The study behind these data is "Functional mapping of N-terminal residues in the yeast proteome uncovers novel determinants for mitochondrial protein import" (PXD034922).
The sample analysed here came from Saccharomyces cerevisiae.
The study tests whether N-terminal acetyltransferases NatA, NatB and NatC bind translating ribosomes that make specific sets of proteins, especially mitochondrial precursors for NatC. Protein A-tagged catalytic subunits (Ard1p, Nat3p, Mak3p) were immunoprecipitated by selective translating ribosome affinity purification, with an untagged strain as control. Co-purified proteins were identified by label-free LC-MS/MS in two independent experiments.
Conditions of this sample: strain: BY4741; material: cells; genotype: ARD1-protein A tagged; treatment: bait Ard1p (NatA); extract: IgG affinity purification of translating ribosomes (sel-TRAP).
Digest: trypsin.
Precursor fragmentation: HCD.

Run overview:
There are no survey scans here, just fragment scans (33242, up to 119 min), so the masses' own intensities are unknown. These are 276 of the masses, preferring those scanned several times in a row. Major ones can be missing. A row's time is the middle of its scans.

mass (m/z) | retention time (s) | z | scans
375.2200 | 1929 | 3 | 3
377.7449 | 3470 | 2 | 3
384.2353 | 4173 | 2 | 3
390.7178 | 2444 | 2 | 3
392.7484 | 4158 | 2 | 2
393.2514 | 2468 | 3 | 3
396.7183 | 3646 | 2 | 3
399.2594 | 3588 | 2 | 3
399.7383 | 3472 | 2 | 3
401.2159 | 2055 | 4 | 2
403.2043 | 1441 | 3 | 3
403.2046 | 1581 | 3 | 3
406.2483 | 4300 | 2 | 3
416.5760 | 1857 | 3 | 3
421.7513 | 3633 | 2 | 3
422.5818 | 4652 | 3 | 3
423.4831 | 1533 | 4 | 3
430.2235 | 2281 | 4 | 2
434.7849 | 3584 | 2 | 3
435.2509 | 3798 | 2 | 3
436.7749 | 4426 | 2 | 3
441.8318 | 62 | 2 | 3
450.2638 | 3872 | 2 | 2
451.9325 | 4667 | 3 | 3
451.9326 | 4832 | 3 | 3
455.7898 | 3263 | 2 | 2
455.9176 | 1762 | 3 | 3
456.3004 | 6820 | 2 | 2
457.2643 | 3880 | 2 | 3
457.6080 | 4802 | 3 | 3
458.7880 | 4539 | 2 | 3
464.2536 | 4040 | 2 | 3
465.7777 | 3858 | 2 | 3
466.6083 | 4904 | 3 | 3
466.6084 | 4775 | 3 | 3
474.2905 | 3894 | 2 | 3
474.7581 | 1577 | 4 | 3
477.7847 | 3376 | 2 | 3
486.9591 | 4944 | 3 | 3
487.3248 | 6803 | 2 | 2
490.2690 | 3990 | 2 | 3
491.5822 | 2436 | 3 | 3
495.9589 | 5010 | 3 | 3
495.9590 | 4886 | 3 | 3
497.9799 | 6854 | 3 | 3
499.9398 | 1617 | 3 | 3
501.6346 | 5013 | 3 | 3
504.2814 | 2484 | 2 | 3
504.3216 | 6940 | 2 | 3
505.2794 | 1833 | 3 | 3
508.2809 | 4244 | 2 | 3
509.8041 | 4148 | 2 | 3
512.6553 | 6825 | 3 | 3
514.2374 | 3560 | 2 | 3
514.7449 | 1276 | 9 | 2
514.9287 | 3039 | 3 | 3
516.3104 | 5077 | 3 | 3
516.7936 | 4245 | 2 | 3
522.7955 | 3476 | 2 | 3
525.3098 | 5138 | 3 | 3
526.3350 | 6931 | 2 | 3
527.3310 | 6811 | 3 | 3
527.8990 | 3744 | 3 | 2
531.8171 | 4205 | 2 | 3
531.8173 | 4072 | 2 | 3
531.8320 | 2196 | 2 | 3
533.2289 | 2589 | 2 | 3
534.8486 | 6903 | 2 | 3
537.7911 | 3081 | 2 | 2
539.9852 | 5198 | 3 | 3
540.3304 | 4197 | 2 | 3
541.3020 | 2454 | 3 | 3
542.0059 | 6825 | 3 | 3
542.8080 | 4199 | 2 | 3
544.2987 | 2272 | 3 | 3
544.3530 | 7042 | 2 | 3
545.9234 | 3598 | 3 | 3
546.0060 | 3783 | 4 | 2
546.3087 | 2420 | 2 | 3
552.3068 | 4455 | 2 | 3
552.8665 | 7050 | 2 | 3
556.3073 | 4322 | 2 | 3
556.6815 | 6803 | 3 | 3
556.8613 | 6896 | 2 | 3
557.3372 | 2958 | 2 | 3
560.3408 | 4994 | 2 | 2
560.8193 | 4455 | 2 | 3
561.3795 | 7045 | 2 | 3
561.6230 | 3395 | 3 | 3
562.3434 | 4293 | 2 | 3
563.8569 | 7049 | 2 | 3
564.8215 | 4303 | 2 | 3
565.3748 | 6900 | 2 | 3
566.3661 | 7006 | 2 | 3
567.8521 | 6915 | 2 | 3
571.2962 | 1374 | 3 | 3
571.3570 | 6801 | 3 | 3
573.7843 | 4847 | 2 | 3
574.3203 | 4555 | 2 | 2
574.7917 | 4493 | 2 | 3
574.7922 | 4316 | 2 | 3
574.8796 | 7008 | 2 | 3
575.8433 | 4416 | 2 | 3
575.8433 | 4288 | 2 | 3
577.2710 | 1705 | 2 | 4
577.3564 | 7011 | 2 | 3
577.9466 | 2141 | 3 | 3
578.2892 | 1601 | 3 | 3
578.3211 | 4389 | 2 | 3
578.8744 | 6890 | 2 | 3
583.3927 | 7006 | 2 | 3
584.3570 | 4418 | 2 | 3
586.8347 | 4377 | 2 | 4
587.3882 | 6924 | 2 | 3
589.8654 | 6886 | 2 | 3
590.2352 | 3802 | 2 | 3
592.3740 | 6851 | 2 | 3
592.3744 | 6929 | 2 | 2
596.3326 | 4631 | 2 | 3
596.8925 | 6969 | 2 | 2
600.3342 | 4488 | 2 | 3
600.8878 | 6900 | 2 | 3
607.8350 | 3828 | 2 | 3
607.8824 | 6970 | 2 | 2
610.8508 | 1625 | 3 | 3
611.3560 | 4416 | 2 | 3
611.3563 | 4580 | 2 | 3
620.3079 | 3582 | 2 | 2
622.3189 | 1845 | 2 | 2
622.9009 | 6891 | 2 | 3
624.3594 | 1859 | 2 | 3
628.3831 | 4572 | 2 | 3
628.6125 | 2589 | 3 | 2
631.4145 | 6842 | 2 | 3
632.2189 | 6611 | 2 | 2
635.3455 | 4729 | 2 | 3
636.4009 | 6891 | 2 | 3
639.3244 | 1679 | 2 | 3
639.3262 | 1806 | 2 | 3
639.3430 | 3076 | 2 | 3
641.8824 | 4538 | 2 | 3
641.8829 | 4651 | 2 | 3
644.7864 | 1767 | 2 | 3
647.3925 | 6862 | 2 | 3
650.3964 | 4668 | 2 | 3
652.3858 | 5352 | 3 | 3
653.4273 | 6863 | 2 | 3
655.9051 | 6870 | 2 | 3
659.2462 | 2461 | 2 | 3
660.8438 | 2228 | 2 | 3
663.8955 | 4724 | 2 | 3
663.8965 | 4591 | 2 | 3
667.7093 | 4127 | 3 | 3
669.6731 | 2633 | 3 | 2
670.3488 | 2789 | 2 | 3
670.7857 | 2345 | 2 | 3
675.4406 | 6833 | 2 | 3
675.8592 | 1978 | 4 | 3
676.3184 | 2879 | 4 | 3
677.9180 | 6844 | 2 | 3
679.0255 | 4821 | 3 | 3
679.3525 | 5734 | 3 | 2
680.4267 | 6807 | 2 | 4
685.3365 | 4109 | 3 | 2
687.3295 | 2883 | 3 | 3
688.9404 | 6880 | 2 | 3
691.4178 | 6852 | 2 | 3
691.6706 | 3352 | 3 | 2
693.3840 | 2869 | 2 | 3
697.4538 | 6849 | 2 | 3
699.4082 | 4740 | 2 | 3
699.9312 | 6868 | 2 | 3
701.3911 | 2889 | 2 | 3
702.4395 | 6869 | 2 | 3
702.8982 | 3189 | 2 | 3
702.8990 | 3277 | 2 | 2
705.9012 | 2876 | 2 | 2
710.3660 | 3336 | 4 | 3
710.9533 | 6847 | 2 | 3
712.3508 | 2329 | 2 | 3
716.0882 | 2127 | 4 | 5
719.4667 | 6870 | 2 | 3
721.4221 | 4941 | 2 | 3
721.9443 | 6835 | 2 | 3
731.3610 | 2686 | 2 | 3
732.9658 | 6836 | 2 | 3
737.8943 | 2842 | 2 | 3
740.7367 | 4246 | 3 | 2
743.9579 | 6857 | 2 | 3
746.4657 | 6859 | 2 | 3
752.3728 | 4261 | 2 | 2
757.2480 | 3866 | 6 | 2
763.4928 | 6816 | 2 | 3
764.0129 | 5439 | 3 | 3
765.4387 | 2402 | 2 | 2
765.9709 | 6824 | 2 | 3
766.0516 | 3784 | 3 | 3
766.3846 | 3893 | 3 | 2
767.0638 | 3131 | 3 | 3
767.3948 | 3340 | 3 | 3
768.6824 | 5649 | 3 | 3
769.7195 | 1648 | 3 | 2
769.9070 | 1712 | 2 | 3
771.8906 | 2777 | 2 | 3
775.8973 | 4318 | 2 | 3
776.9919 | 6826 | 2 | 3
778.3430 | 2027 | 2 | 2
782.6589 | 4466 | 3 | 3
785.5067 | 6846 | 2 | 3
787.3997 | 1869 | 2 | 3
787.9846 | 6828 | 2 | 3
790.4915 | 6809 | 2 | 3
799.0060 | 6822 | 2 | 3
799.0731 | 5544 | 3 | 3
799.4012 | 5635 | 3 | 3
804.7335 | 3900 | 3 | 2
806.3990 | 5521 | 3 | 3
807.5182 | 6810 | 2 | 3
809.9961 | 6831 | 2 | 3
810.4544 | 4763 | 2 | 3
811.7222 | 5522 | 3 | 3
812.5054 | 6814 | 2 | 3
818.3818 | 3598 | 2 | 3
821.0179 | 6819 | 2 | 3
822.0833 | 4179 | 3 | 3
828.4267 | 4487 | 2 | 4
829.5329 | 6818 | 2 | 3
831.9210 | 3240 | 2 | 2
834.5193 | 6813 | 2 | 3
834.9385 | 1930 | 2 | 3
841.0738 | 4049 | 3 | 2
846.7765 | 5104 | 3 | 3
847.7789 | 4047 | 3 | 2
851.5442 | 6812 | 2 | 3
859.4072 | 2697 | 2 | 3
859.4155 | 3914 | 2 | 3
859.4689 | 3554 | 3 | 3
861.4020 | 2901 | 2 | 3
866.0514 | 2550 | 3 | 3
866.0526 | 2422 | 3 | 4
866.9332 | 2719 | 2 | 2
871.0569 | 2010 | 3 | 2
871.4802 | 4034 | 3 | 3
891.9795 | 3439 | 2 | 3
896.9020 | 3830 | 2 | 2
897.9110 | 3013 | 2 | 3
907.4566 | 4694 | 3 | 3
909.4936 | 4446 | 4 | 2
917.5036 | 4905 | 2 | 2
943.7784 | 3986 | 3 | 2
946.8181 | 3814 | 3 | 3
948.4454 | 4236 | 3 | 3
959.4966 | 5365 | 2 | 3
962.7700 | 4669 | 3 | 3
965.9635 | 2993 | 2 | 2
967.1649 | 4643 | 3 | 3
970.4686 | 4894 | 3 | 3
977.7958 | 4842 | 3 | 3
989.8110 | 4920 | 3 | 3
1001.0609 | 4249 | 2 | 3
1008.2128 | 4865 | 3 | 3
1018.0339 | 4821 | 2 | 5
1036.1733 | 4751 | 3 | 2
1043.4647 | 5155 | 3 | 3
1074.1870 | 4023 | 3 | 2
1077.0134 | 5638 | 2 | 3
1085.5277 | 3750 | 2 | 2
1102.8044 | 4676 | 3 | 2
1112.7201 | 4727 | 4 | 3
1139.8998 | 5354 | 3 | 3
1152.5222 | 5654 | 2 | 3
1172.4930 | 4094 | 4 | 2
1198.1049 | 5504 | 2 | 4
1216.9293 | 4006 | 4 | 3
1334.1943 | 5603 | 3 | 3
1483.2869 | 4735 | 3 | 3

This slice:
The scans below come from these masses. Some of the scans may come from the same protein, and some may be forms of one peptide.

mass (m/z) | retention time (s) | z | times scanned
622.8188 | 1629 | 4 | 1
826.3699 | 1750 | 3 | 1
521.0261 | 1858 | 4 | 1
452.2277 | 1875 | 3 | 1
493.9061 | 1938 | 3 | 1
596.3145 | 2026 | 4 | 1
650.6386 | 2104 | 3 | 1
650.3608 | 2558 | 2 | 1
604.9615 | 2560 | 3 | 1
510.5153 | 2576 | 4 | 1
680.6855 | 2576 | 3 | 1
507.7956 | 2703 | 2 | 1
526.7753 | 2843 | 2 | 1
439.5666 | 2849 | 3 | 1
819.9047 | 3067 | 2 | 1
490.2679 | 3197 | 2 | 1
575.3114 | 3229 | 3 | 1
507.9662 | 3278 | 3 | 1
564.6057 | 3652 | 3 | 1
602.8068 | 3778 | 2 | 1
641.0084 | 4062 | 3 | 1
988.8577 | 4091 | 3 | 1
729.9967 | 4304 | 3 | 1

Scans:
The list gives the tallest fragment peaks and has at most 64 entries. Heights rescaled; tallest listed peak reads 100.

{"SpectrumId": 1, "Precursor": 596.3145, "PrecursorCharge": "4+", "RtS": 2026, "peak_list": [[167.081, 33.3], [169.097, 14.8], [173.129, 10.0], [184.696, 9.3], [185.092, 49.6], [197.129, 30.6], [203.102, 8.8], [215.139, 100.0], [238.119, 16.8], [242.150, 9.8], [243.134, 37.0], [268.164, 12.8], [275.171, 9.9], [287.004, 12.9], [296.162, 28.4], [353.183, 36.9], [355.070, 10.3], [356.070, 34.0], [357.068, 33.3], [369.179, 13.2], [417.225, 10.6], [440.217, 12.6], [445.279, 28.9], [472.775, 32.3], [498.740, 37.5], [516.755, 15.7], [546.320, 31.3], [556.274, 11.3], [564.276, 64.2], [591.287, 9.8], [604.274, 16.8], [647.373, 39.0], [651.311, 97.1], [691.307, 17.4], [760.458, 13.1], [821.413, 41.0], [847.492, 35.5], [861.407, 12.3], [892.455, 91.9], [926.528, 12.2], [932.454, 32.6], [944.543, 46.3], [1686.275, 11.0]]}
Fragment ions: none made
Candidates: none found

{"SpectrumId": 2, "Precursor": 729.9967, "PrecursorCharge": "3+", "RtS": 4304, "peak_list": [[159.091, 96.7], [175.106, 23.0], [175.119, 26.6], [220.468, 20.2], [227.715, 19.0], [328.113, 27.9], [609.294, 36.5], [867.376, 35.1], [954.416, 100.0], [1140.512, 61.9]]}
Fragment ions:
- 175.12: y(1)
- 609.29: y(5)
- 867.38: y(7)
- 954.42: y(8)
- 1140.51: y(9)
- 175.11: a(2)
- 328.11: int(PDD)
- 159.09: immonium W
Candidates:
  TTPDDIYEIWSEESAFER: 90%
From: Protein CAF130 (CAF130, P53280)

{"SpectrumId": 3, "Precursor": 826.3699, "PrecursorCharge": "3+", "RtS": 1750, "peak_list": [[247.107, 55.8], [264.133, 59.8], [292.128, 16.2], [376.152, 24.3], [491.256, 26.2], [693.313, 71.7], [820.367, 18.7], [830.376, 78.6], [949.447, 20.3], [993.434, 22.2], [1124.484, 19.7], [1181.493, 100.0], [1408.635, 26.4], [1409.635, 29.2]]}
Fragment ions:
- 491.26: y(4)
- 693.31: y(6)
- 830.38: y(7)
- 993.43: y(8)
- 1124.48: y(9)
- 1181.49: y(10)
- 1408.64: y(12)
- 292.13: b(2)
- 376.15: b(3)-NH3
- 264.13: a(2)
- 820.37: precursor-H2O^3+
- 1409.64: y(12) isotope
Candidates:
  QYTSTSSSQVNLGMYHSDTNTR: 90%
From: GTPase-activating protein BEM2/IPL2 (BEM2, P39960)

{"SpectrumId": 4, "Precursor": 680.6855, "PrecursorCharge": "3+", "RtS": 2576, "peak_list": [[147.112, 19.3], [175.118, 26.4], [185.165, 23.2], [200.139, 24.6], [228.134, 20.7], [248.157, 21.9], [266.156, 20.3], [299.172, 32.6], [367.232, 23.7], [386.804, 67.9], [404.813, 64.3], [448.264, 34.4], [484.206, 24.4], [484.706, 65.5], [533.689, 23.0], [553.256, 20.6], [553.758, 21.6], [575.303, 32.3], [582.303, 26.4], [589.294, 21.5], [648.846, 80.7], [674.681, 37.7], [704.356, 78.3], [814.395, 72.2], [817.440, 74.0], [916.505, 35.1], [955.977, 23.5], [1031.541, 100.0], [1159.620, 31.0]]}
Fragment ions:
- 175.12: y(1)
- 704.36: y(6)
- 817.44: y(7)
- 916.51: y(8)
- 1031.54: y(9)
- 1159.62: y(10)
- 648.85: y(11)^2+
- 814.40: y(14)^2+
- 299.17: b(3)
- 553.76: b(10)-NH3^2+
- 674.68: precursor-NH3^3+
Candidates:
  QGLISEDHKDVIEEALSR selected as M+1: 99%
From: U3 small nucleolar RNA-associated protein 7 (UTP7, P40055)

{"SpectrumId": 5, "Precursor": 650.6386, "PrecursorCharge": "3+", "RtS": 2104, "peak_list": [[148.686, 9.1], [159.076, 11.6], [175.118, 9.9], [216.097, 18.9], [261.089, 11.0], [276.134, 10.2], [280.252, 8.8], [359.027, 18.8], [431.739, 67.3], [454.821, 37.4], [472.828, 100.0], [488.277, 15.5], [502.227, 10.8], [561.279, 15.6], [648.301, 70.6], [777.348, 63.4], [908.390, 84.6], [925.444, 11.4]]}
Fragment ions:
- 175.12: y(1)
- 561.28: y(5)
- 648.30: y(6)
- 777.35: y(7)
- 908.39: y(8)
- 216.10: b(2)
- 502.23: b(5)
- 925.44: b(10)-H2O
- 159.08: int(TG)
- 261.09: int(ME)
Candidates:
  NTGQTPSLGSVMESNNSAR: 90%
From: GTPase-activating protein BEM2/IPL2 (BEM2, P39960)

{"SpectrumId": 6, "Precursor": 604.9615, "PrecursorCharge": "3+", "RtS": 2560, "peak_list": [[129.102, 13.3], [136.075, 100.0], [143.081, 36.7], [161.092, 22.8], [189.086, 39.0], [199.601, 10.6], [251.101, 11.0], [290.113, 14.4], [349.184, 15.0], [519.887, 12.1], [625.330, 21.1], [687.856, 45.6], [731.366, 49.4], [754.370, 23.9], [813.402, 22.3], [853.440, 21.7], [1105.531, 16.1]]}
Fragment ions:
- 349.18: y(3)
- 625.33: y(5)
- 754.37: y(6)
- 853.44: y(7)
- 1105.53: y(9)
- 687.86: y(12)^2+
- 731.37: y(13)^2+
- 189.09: b(2)
- 161.09: a(2)
- 251.10: int(YS)
- 136.08: immonium Y
Candidates:
  STYSGLVDHVEYISSR: 99%
From: tRNA (uracil-O(2)-)-methyltransferase (TRM44, Q02648)

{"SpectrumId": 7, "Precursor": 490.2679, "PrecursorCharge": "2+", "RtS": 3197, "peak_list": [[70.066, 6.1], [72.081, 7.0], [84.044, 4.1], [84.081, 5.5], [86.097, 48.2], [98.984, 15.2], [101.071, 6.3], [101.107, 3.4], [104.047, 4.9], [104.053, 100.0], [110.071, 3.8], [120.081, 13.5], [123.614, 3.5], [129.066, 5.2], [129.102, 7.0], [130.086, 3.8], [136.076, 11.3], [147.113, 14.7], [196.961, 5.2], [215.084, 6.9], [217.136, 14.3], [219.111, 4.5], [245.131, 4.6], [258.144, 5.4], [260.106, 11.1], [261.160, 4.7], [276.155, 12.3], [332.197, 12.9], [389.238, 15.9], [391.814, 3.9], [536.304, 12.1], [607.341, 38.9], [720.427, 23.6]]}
Fragment ions:
- 147.11: y(1)
- 276.16: y(2)
- 389.24: y(3)
- 536.30: y(4)
- 607.34: y(5)
- 720.43: y(6)
- 129.07: b(2)
- 260.11: b(3)
- 129.10: y(1)-H2O
- 130.09: y(1)-NH3
- 258.14: y(2)-H2O
- 101.07: a(2)
- 217.14: int(ML-CO)
- 219.11: int(AF)
- 245.13: int(ML)
- 261.16: int(FL)
- 332.20: int(LAF)
- 84.04: immonium E-H2O
- 84.08: immonium K-NH3
- 86.10: immonium L/I
- 101.11: immonium K
- 104.05: immonium M
- 120.08: immonium F
Candidates:
  AGMLAFLEK: 99%
From: Myosin-4 (MYO4, P32492)

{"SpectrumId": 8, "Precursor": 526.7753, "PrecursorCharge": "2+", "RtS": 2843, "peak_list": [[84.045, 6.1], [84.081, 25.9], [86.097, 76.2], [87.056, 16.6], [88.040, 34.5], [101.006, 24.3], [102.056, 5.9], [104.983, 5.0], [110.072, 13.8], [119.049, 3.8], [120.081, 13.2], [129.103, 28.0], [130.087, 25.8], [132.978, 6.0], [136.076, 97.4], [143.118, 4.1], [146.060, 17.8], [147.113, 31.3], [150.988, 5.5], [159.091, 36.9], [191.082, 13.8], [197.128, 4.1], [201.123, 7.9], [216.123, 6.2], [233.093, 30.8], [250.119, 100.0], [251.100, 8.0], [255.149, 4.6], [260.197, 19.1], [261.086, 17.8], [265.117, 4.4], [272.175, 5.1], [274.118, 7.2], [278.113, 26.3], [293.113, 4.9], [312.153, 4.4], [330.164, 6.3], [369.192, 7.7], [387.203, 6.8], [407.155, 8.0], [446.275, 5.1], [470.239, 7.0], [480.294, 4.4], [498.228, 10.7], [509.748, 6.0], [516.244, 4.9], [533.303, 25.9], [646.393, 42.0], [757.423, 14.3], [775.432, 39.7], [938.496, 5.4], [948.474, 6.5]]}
Fragment ions:
- 147.11: y(1)
- 260.20: y(2)
- 446.28: y(3)
- 533.30: y(4)
- 646.39: y(5)
- 775.43: y(6)
- 938.50: y(7)
- 278.11: b(2)
- 407.16: b(3)
- 129.10: y(1)-H2O
- 130.09: y(1)-NH3
- 757.42: y(6)-H2O
- 261.09: b(2)-NH3
- 87.06: a(1)
- 250.12: a(2)
- 201.12: int(LS)
- 265.12: int(YE-CO)
- 274.12: int(SW)
- 293.11: int(YE)
- 312.15: int(ELS-H2O)
- 330.16: int(ELS)
- 369.19: int(LSW-H2O)
- 387.20: int(LSW)
- 516.24: int(ELSW)
- 84.05: immonium E-H2O
- 84.08: immonium K-NH3
- 86.10: immonium L/I
- 102.06: immonium E
- 136.08: immonium Y
- 159.09: immonium W
Candidates:
  NYELSWIK: 99%
From: GTPase-activating protein BEM2/IPL2 (BEM2, P39960)

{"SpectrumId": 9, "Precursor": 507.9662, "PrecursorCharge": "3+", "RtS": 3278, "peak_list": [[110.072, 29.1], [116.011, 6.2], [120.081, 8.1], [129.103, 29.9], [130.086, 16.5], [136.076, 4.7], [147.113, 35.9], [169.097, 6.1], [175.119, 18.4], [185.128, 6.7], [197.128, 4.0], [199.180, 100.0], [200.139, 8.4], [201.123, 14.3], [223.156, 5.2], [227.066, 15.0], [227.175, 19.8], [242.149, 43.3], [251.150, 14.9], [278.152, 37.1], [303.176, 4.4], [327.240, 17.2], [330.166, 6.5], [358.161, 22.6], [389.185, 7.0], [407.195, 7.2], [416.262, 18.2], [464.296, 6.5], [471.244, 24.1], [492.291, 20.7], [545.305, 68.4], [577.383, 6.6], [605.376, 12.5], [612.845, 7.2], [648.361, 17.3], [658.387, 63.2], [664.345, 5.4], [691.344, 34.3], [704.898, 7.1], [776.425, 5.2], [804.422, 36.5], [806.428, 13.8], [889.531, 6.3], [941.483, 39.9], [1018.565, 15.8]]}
Fragment ions:
- 147.11: y(1)
- 278.15: y(2)
- 407.20: y(3)
- 691.34: y(6)
- 804.42: y(7)
- 941.48: y(8)
- 471.24: y(8)^2+
- 612.85: y(11)^2+
- 648.36: y(12)^2+
- 704.90: y(13)^2+
- 227.18: b(2)
- 129.10: y(1)-H2O
- 130.09: y(1)-NH3
- 389.19: y(3)-H2O
- 199.18: a(2)
- 185.13: int(LA)
- 223.16: int(LH-CO)
- 242.15: int(LAG)
- 251.15: int(LH)
- 110.07: immonium H
Candidates:
  ILAGLLHIGNIEMK: 99%
From: Myosin-4 (MYO4, P32492)

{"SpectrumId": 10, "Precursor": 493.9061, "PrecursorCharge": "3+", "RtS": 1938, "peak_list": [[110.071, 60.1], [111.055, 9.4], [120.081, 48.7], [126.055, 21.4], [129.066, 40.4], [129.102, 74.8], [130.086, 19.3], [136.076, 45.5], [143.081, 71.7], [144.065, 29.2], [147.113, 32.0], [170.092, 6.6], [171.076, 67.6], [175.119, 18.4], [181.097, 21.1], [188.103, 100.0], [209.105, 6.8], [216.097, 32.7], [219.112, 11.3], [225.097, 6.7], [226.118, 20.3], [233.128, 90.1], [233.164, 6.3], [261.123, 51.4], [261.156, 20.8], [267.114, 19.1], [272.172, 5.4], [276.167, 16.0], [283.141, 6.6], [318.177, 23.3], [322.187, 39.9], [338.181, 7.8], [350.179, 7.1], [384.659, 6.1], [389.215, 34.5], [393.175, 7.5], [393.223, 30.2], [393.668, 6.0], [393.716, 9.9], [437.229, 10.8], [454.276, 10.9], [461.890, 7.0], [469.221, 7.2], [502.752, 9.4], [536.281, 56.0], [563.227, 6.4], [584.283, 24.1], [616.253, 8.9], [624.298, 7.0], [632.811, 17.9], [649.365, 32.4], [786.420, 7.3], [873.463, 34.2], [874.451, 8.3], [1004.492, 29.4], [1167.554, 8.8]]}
Fragment ions:
- 147.11: y(1)
- 261.16: y(2)
- 318.18: y(3)
- 389.22: y(4)
- 536.28: y(5)
- 649.37: y(6)
- 786.42: y(7)
- 393.72: y(7)^2+
- 873.46: y(8)
- 437.23: y(8)^2+
- 1004.49: y(9)
- 502.75: y(9)^2+
- 1167.55: y(10)
- 584.28: y(10)^2+
- 632.81: y(11)^2+
- 216.10: b(2)
- 129.10: y(1)-H2O
- 130.09: y(1)-NH3
- 624.30: y(11)-NH3^2+
- 188.10: a(2)
- 129.07: int(AG)
- 219.11: int(FA)
- 225.10: int(SH)
- 233.13: int(PY-CO)
- 261.12: int(PY)
- 338.18: int(SHL)
- 469.22: int(MSHL)
- 616.25: int(PYMSH)
- 110.07: immonium H
- 120.08: immonium F
- 136.08: immonium Y
Candidates:
  NTPYMSHLFAGNK: 99%
From: U3 small nucleolar RNA-associated protein 7 (UTP7, P40055)

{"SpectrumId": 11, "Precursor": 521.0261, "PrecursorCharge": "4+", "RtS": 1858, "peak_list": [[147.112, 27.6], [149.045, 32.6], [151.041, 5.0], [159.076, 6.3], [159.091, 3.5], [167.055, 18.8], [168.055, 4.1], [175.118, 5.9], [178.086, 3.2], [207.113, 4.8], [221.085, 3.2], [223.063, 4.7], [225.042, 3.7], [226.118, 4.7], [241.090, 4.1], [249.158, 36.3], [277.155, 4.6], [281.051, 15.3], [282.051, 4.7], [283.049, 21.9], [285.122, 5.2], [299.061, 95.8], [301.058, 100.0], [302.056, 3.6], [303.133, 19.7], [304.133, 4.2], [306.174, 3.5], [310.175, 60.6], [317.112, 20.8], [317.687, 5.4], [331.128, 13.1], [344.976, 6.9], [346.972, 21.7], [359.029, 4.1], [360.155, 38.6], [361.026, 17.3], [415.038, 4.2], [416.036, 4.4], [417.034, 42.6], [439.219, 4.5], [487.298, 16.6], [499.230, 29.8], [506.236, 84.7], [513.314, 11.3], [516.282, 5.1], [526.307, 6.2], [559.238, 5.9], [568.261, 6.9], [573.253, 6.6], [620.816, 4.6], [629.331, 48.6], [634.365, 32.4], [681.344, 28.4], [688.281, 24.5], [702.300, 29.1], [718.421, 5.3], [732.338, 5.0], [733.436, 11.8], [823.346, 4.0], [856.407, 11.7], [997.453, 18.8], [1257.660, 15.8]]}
Fragment ions:
- 175.12: y(1)
- 487.30: y(4)
- 634.37: y(5)
- 317.69: y(5)^2+
- 733.44: y(6)
- 1257.66: y(11)
- 629.33: y(11)^2+
- 277.16: b(2)
- 620.82: y(11)-NH3^2+
- 249.16: a(2)
Candidates:
  LYSAFNKPPSNEVFSKPR: 90%
From: Myosin-4 (MYO4, P32492)

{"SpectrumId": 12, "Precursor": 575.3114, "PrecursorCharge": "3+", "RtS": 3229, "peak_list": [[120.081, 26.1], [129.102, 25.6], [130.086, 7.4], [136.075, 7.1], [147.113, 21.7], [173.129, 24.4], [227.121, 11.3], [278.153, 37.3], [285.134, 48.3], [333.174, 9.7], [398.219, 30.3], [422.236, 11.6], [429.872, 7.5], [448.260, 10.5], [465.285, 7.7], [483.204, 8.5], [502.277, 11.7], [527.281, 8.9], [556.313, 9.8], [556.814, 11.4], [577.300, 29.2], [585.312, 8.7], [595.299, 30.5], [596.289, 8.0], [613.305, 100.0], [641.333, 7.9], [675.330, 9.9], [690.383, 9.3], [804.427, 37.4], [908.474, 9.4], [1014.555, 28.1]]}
Fragment ions:
- 147.11: y(1)
- 278.15: y(2)
- 448.26: y(4)
- 577.30: y(5)
- 690.38: y(6)
- 804.43: y(7)
- 1014.56: y(9)
- 556.31: y(10)^2+
- 285.13: b(2)
- 398.22: b(3)
- 613.31: b(5)
- 129.10: y(1)-H2O
- 130.09: y(1)-NH3
- 595.30: b(5)-H2O
- 596.29: b(5)-NH3
- 585.31: a(5)
- 422.24: int(PPLN)
- 120.08: immonium F
- 556.81: y(10)^2+ isotope
Candidates:
  FHLSQPPLNIEGIMK: 99%
From: GTPase-activating protein BEM2/IPL2 (BEM2, P39960)

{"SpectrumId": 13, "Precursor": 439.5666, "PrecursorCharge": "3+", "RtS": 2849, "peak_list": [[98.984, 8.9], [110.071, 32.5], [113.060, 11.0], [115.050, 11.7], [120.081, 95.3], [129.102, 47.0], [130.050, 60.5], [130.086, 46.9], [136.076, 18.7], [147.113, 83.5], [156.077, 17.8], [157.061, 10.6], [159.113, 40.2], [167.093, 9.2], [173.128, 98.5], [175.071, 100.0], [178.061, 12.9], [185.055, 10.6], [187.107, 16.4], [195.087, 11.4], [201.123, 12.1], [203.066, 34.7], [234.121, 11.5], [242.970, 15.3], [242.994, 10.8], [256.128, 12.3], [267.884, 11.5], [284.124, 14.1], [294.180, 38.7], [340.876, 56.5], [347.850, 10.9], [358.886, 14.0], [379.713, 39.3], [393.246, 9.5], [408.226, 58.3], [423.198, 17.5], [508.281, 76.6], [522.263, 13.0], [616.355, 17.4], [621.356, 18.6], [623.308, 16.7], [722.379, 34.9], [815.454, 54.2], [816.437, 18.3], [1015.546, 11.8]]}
Fragment ions:
- 147.11: y(1)
- 294.18: y(2)
- 393.25: y(3)
- 508.28: y(4)
- 621.36: y(5)
- 379.71: y(6)^2+
- 815.45: y(7)
- 408.23: y(7)^2+
- 1015.55: y(9)
- 203.07: b(2)
- 129.10: y(1)-H2O
- 130.09: y(1)-NH3
- 185.06: b(2)-H2O
- 284.12: b(3)-H2O
- 175.07: a(2)
- 159.11: int(SV-CO)
- 167.09: int(GH-CO)
- 173.13: int(SL-CO)
- 187.11: int(SV)
- 195.09: int(GH)
- 201.12: int(SL)
- 423.20: int(GHLD)
- 110.07: immonium H
- 120.08: immonium F
Candidates:
  DSVSLGHLDVFK: 99%
From: Myosin-4 (MYO4, P32492)

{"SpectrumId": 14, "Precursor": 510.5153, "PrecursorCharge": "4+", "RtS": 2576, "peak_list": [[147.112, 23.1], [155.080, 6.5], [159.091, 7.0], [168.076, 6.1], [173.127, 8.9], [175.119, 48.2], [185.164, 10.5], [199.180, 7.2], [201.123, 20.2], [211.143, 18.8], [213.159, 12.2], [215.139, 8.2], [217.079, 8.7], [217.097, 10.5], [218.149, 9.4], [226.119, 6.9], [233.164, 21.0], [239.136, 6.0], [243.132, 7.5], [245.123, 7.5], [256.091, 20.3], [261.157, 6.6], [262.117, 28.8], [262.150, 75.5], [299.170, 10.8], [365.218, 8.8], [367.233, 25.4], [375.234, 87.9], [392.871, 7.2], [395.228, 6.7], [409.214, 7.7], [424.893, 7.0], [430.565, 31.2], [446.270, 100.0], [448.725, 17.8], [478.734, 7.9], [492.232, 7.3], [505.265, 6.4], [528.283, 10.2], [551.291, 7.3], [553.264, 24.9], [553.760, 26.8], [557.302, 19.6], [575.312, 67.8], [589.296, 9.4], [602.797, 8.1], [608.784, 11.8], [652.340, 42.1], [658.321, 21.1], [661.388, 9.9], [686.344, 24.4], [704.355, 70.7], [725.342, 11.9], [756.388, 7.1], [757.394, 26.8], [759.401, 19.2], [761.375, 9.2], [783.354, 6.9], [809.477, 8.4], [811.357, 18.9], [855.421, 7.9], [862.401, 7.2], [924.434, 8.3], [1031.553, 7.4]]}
Fragment ions:
- 175.12: y(1)
- 262.15: y(2)
- 375.23: y(3)
- 446.27: y(4)
- 575.31: y(5)
- 704.36: y(6)
- 299.17: b(3)
- 245.12: y(2)-NH3
- 557.30: y(5)-H2O
- 686.34: y(6)-H2O
- 168.08: b(2)-H2O
- 395.23: b(4)-NH3
- 725.34: b(7)-H2O
- 862.40: b(8)-H2O
- 553.26: b(10)-H2O^2+
- 553.76: b(10)-NH3^2+
- 602.80: b(11)-H2O^2+
- 173.13: int(IS-CO)
- 185.16: int(VI-CO)
- 201.12: int(IS)
- 213.16: int(VI)
- 215.14: int(IE-CO)
- 217.08: int(SE)
- 243.13: int(IE)
Candidates:
  QGLISEDHKDVIEEALSR: 90%
From: U3 small nucleolar RNA-associated protein 7 (UTP7, P40055)

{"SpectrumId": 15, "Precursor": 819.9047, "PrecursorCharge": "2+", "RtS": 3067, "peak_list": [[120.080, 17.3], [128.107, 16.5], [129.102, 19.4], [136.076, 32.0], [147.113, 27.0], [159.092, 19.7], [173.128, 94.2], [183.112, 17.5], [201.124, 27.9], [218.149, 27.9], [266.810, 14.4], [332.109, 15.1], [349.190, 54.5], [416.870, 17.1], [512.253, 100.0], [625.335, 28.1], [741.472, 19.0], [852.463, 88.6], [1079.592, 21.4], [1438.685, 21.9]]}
Fragment ions:
- 147.11: y(1)
- 218.15: y(2)
- 349.19: y(3)
- 512.25: y(4)
- 625.34: y(5)
- 852.46: y(7)
- 1079.59: y(9)
- 1438.69: y(12)
- 201.12: b(2)
- 129.10: y(1)-H2O
- 183.11: b(2)-H2O
- 173.13: a(2)
- 332.11: int(TDD)
- 136.08: immonium Y
Candidates:
  VTDDENINLIYMAK: 99%
From: GTPase-activating protein BEM2/IPL2 (BEM2, P39960)

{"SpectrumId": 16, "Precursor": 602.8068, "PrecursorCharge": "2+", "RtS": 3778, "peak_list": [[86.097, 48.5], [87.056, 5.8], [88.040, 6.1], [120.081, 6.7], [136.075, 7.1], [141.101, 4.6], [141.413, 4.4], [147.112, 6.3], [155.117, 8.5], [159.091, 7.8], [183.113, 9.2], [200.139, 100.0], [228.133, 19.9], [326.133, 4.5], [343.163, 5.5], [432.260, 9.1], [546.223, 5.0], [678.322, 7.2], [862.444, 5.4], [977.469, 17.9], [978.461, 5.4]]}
Fragment ions:
- 147.11: y(1)
- 432.26: y(3)
- 678.32: y(5)
- 862.44: y(7)
- 977.47: y(8)
- 228.13: b(2)
- 343.16: b(3)
- 326.13: b(3)-NH3
- 87.06: a(1)
- 200.14: a(2)
- 86.10: immonium L/I
- 88.04: immonium D
- 159.09: immonium W
Candidates:
  NIDAIMDWVK: 99%
From: ER-retained PMA1-suppressing protein 1 (EPS1, P40557)

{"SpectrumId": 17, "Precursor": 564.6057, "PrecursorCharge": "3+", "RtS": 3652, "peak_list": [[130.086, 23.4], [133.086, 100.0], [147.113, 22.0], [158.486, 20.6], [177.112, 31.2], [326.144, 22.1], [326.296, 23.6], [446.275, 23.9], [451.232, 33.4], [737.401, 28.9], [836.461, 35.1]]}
Fragment ions:
- 147.11: y(1)
- 446.28: y(3)
- 737.40: y(5)
- 836.46: y(6)
- 130.09: y(1)-NH3
- 326.14: int(PNN)
Candidates:
  DNDSPNNVVYQLWK: 90%
From: GTPase-activating protein BEM2/IPL2 (BEM2, P39960)

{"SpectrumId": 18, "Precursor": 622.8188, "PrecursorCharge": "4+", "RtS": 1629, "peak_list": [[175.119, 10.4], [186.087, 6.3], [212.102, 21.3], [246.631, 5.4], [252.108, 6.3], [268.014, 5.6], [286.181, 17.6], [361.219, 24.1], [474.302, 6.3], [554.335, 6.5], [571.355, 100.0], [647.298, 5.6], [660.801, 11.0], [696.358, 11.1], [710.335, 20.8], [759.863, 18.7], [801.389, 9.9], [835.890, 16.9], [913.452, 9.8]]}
Fragment ions:
- 175.12: y(1)
- 361.22: y(3)
- 474.30: y(4)
- 571.36: y(5)
- 286.18: y(5)^2+
- 186.09: b(2)
- 660.80: b(13)^2+
- 710.34: b(14)^2+
- 759.86: b(15)^2+
- 801.39: b(16)-H2O^2+
- 212.10: int(PN)
- 252.11: int(HN)
Candidates:
  NAVHNATTATSDHVVTSPNPLSVR: 90%
From: Protein CAF130 (CAF130, P53280)

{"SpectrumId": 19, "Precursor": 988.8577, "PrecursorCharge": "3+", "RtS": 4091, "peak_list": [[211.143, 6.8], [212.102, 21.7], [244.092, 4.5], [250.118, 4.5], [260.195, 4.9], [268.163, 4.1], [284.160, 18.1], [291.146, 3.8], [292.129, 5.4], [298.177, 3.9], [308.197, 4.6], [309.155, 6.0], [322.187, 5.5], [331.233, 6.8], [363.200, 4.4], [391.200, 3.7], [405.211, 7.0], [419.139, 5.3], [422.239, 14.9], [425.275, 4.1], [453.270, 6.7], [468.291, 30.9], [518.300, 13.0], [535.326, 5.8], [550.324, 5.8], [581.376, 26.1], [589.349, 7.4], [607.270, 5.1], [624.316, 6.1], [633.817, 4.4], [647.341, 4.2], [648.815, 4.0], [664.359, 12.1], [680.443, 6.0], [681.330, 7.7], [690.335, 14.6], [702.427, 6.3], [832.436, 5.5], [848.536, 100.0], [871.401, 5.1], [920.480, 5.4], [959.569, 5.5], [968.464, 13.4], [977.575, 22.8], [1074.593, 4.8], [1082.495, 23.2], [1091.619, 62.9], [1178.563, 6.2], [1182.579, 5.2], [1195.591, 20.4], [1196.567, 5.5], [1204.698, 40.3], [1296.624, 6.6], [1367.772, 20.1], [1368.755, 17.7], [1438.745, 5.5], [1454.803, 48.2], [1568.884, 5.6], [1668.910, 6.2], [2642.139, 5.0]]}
Fragment ions:
- 260.20: y(2)
- 331.23: y(3)
- 468.29: y(4)
- 581.38: y(5)
- 680.44: y(6)
- 848.54: y(8)
- 977.58: y(9)
- 1091.62: y(10)
- 1204.70: y(11)
- 1367.77: y(12)
- 1454.80: y(13)
- 1668.91: y(15)
- 212.10: b(2)
- 309.16: b(3)
- 422.24: b(4)
- 535.33: b(5)
- 664.36: b(6)
- 1082.50: b(10)
- 1195.59: b(11)
- 1296.62: b(12)
- 959.57: y(9)-H2O
- 1074.59: y(10)-NH3
- 291.15: b(3)-H2O
- 292.13: b(3)-NH3
- 405.21: b(4)-NH3
- 518.30: b(5)-NH3
- 647.34: b(6)-NH3
- 1178.56: b(11)-NH3
- 211.14: int(PI)
- 244.09: int(NE)
- 268.16: int(PAV)
- 308.20: int(PPI)
- 322.19: int(LHA)
- 419.14: int(STDD)
- 453.27: int(PILE)
- 550.32: int(PPILE)
Candidates:
  NPPILESTDDLTTLSYLNEPAVLHAIK: 99%
From: Myosin-4 (MYO4, P32492)

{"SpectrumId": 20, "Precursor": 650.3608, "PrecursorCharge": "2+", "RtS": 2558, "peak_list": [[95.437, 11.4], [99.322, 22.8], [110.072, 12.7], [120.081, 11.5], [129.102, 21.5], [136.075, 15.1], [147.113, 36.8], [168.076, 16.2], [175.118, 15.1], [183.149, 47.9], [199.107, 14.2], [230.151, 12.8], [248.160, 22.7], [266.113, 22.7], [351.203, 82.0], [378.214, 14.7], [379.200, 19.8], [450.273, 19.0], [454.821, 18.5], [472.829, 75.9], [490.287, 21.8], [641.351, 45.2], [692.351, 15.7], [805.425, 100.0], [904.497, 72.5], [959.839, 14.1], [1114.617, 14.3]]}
Fragment ions:
- 147.11: y(1)
- 248.16: y(2)
- 490.29: y(4)
- 692.35: y(6)
- 805.43: y(7)
- 904.50: y(8)
- 1114.62: y(10)
- 129.10: y(1)-H2O
- 230.15: y(2)-H2O
- 168.08: b(2)-H2O
- 266.11: b(3)-NH3
- 378.21: b(4)-H2O
- 379.20: b(4)-NH3
- 641.35: precursor-H2O^2+
Candidates:
  QGPIVLSDIETK: 99%
From: Protein CAF130 (CAF130, P53280)

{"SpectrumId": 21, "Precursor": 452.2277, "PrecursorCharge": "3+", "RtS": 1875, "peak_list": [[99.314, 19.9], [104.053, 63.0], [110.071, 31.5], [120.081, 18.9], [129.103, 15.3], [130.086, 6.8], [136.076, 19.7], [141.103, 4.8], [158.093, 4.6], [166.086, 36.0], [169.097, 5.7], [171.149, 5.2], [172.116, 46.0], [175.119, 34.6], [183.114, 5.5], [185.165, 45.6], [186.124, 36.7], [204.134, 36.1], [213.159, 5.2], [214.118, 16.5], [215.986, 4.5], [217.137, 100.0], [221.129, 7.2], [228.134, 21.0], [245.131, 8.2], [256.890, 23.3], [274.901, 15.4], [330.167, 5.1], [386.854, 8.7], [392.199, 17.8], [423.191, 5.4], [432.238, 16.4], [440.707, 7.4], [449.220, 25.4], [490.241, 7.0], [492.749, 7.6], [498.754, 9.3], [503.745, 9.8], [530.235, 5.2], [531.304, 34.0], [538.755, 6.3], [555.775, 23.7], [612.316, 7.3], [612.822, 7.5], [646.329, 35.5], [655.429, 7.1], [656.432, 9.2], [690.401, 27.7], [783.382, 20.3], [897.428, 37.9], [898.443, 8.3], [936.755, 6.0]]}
Fragment ions:
- 175.12: y(1)
- 432.24: y(3)
- 531.30: y(4)
- 646.33: y(5)
- 783.38: y(6)
- 392.20: y(6)^2+
- 897.43: y(7)
- 449.22: y(7)^2+
- 498.75: y(8)^2+
- 555.78: y(9)^2+
- 612.32: y(10)^2+
- 245.13: b(2)
- 158.09: y(1)-NH3
- 440.71: y(7)-NH3^2+
- 490.24: y(8)-NH3^2+
- 217.14: a(2)
- 186.12: int(NV-CO)
- 214.12: int(NV)
- 228.13: int(LN)
- 104.05: immonium M
- 110.07: immonium H
- 612.82: y(10)^2+ isotope
Candidates:
  MLNVNHDVAWR: 99%
From: Protein CAF130 (CAF130, P53280)

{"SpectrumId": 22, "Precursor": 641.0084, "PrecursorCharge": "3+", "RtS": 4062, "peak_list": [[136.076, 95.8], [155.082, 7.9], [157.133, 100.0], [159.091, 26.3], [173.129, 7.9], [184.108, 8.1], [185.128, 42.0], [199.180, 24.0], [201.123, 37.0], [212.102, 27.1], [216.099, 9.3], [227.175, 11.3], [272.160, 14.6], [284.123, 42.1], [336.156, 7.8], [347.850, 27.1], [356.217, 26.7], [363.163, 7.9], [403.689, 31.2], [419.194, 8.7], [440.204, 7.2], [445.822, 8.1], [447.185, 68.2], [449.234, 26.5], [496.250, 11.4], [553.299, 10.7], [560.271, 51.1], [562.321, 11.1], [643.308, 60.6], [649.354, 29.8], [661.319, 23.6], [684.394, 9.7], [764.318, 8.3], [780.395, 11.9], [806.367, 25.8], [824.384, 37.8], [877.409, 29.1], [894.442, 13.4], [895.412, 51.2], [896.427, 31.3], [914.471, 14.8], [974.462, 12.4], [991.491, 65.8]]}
Fragment ions:
- 449.23: y(4)
- 562.32: y(5)
- 649.35: y(6)
- 780.40: y(7)
- 894.44: y(8)
- 991.49: y(9)
- 496.25: y(9)^2+
- 227.18: b(2)
- 356.22: b(3)
- 684.39: b(6)
- 877.41: y(8)-NH3
- 974.46: y(9)-NH3
- 199.18: a(2)
Candidates:
  LLEISQFVPNMSITNSK: 99%
From: GTPase-activating protein BEM2/IPL2 (BEM2, P39960)

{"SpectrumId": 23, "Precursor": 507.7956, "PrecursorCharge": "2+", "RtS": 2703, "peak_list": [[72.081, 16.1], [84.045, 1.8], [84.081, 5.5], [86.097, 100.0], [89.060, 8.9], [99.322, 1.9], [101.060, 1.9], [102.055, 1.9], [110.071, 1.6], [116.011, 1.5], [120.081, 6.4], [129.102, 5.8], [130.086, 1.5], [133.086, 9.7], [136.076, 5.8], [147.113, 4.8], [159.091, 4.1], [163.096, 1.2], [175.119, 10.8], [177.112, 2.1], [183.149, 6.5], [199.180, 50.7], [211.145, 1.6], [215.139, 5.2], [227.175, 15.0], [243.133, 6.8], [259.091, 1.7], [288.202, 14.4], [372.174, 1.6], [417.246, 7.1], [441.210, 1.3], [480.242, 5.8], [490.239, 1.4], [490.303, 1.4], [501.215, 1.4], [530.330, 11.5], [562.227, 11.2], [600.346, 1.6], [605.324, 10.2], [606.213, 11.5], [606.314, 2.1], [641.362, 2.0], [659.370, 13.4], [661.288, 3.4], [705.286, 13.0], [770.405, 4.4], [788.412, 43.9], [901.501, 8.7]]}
Fragment ions:
- 175.12: y(1)
- 288.20: y(2)
- 417.25: y(3)
- 530.33: y(4)
- 659.37: y(5)
- 788.41: y(6)
- 901.50: y(7)
- 227.18: b(2)
- 641.36: y(5)-H2O
- 770.41: y(6)-H2O
- 199.18: a(2)
- 215.14: int(LE-CO)
- 243.13: int(LE)
- 259.09: int(EE)
- 372.17: int(LEE)
- 501.22: int(EEIE)
- 84.05: immonium E-H2O
- 86.10: immonium L/I
- 102.06: immonium E
Candidates:
  LLEEIELR: 99%
From: GTPase-activating protein BEM2/IPL2 (BEM2, P39960)

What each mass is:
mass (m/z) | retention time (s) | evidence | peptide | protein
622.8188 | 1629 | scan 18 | NAVHNATTATSDHVVTSPNPLSVR | CAF130
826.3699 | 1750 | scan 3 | QYTSTSSSQVNLGMYHSDTNTR | BEM2
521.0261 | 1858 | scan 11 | LYSAFNKPPSNEVFSKPR | MYO4
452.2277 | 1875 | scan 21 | MLNVNHDVAWR | CAF130
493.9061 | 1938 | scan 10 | NTPYMSHLFAGNK | UTP7
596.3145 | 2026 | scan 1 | unassigned | -
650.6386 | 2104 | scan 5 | NTGQTPSLGSVMESNNSAR | BEM2
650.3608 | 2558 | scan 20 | QGPIVLSDIETK | CAF130
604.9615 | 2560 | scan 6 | STYSGLVDHVEYISSR | TRM44
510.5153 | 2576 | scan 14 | QGLISEDHKDVIEEALSR | UTP7
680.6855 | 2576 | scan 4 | QGLISEDHKDVIEEALSR selected as M+1 | UTP7
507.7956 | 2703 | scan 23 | LLEEIELR | BEM2
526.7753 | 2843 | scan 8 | NYELSWIK | BEM2
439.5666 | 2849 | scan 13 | DSVSLGHLDVFK | MYO4
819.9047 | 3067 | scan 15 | VTDDENINLIYMAK | BEM2
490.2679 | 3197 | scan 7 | AGMLAFLEK | MYO4
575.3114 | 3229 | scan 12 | FHLSQPPLNIEGIMK | BEM2
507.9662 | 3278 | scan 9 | ILAGLLHIGNIEMK | MYO4
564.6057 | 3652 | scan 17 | DNDSPNNVVYQLWK | BEM2
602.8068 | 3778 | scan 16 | NIDAIMDWVK | EPS1
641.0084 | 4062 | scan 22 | LLEISQFVPNMSITNSK | BEM2
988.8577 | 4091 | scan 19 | NPPILESTDDLTTLSYLNEPAVLHAIK | MYO4
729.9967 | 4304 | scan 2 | TTPDDIYEIWSEESAFER | CAF130

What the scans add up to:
- Scans 2, 18, 20 and 21: 4 peptides of Protein CAF130 (CAF130, P53280). These scans cover residues 670-693, 804-832 and 911-922 of its 1122 residues.
- Scans 3, 5, 8, 12, 15, 17, 22 and 23: 8 peptides of GTPase-activating protein BEM2/IPL2 (BEM2, P39960). These scans cover residues 90-111, 823-851, 1221-1234, 1560-1567, 1625-1641, 1787-1805 and 1987-1994 of its 2167 residues.
- Scans 4, 10 and 14: 2 peptides of U3 small nucleolar RNA-associated protein 7 (UTP7, P40055). These scans cover residues 365-377 and 535-552 of its 554 residues.
- Scans 7, 9, 11, 13 and 19: 5 peptides of Myosin-4 (MYO4, P32492). These scans cover residues 66-92, 336-349, 539-556, 584-595 and 766-774 of its 1471 residues.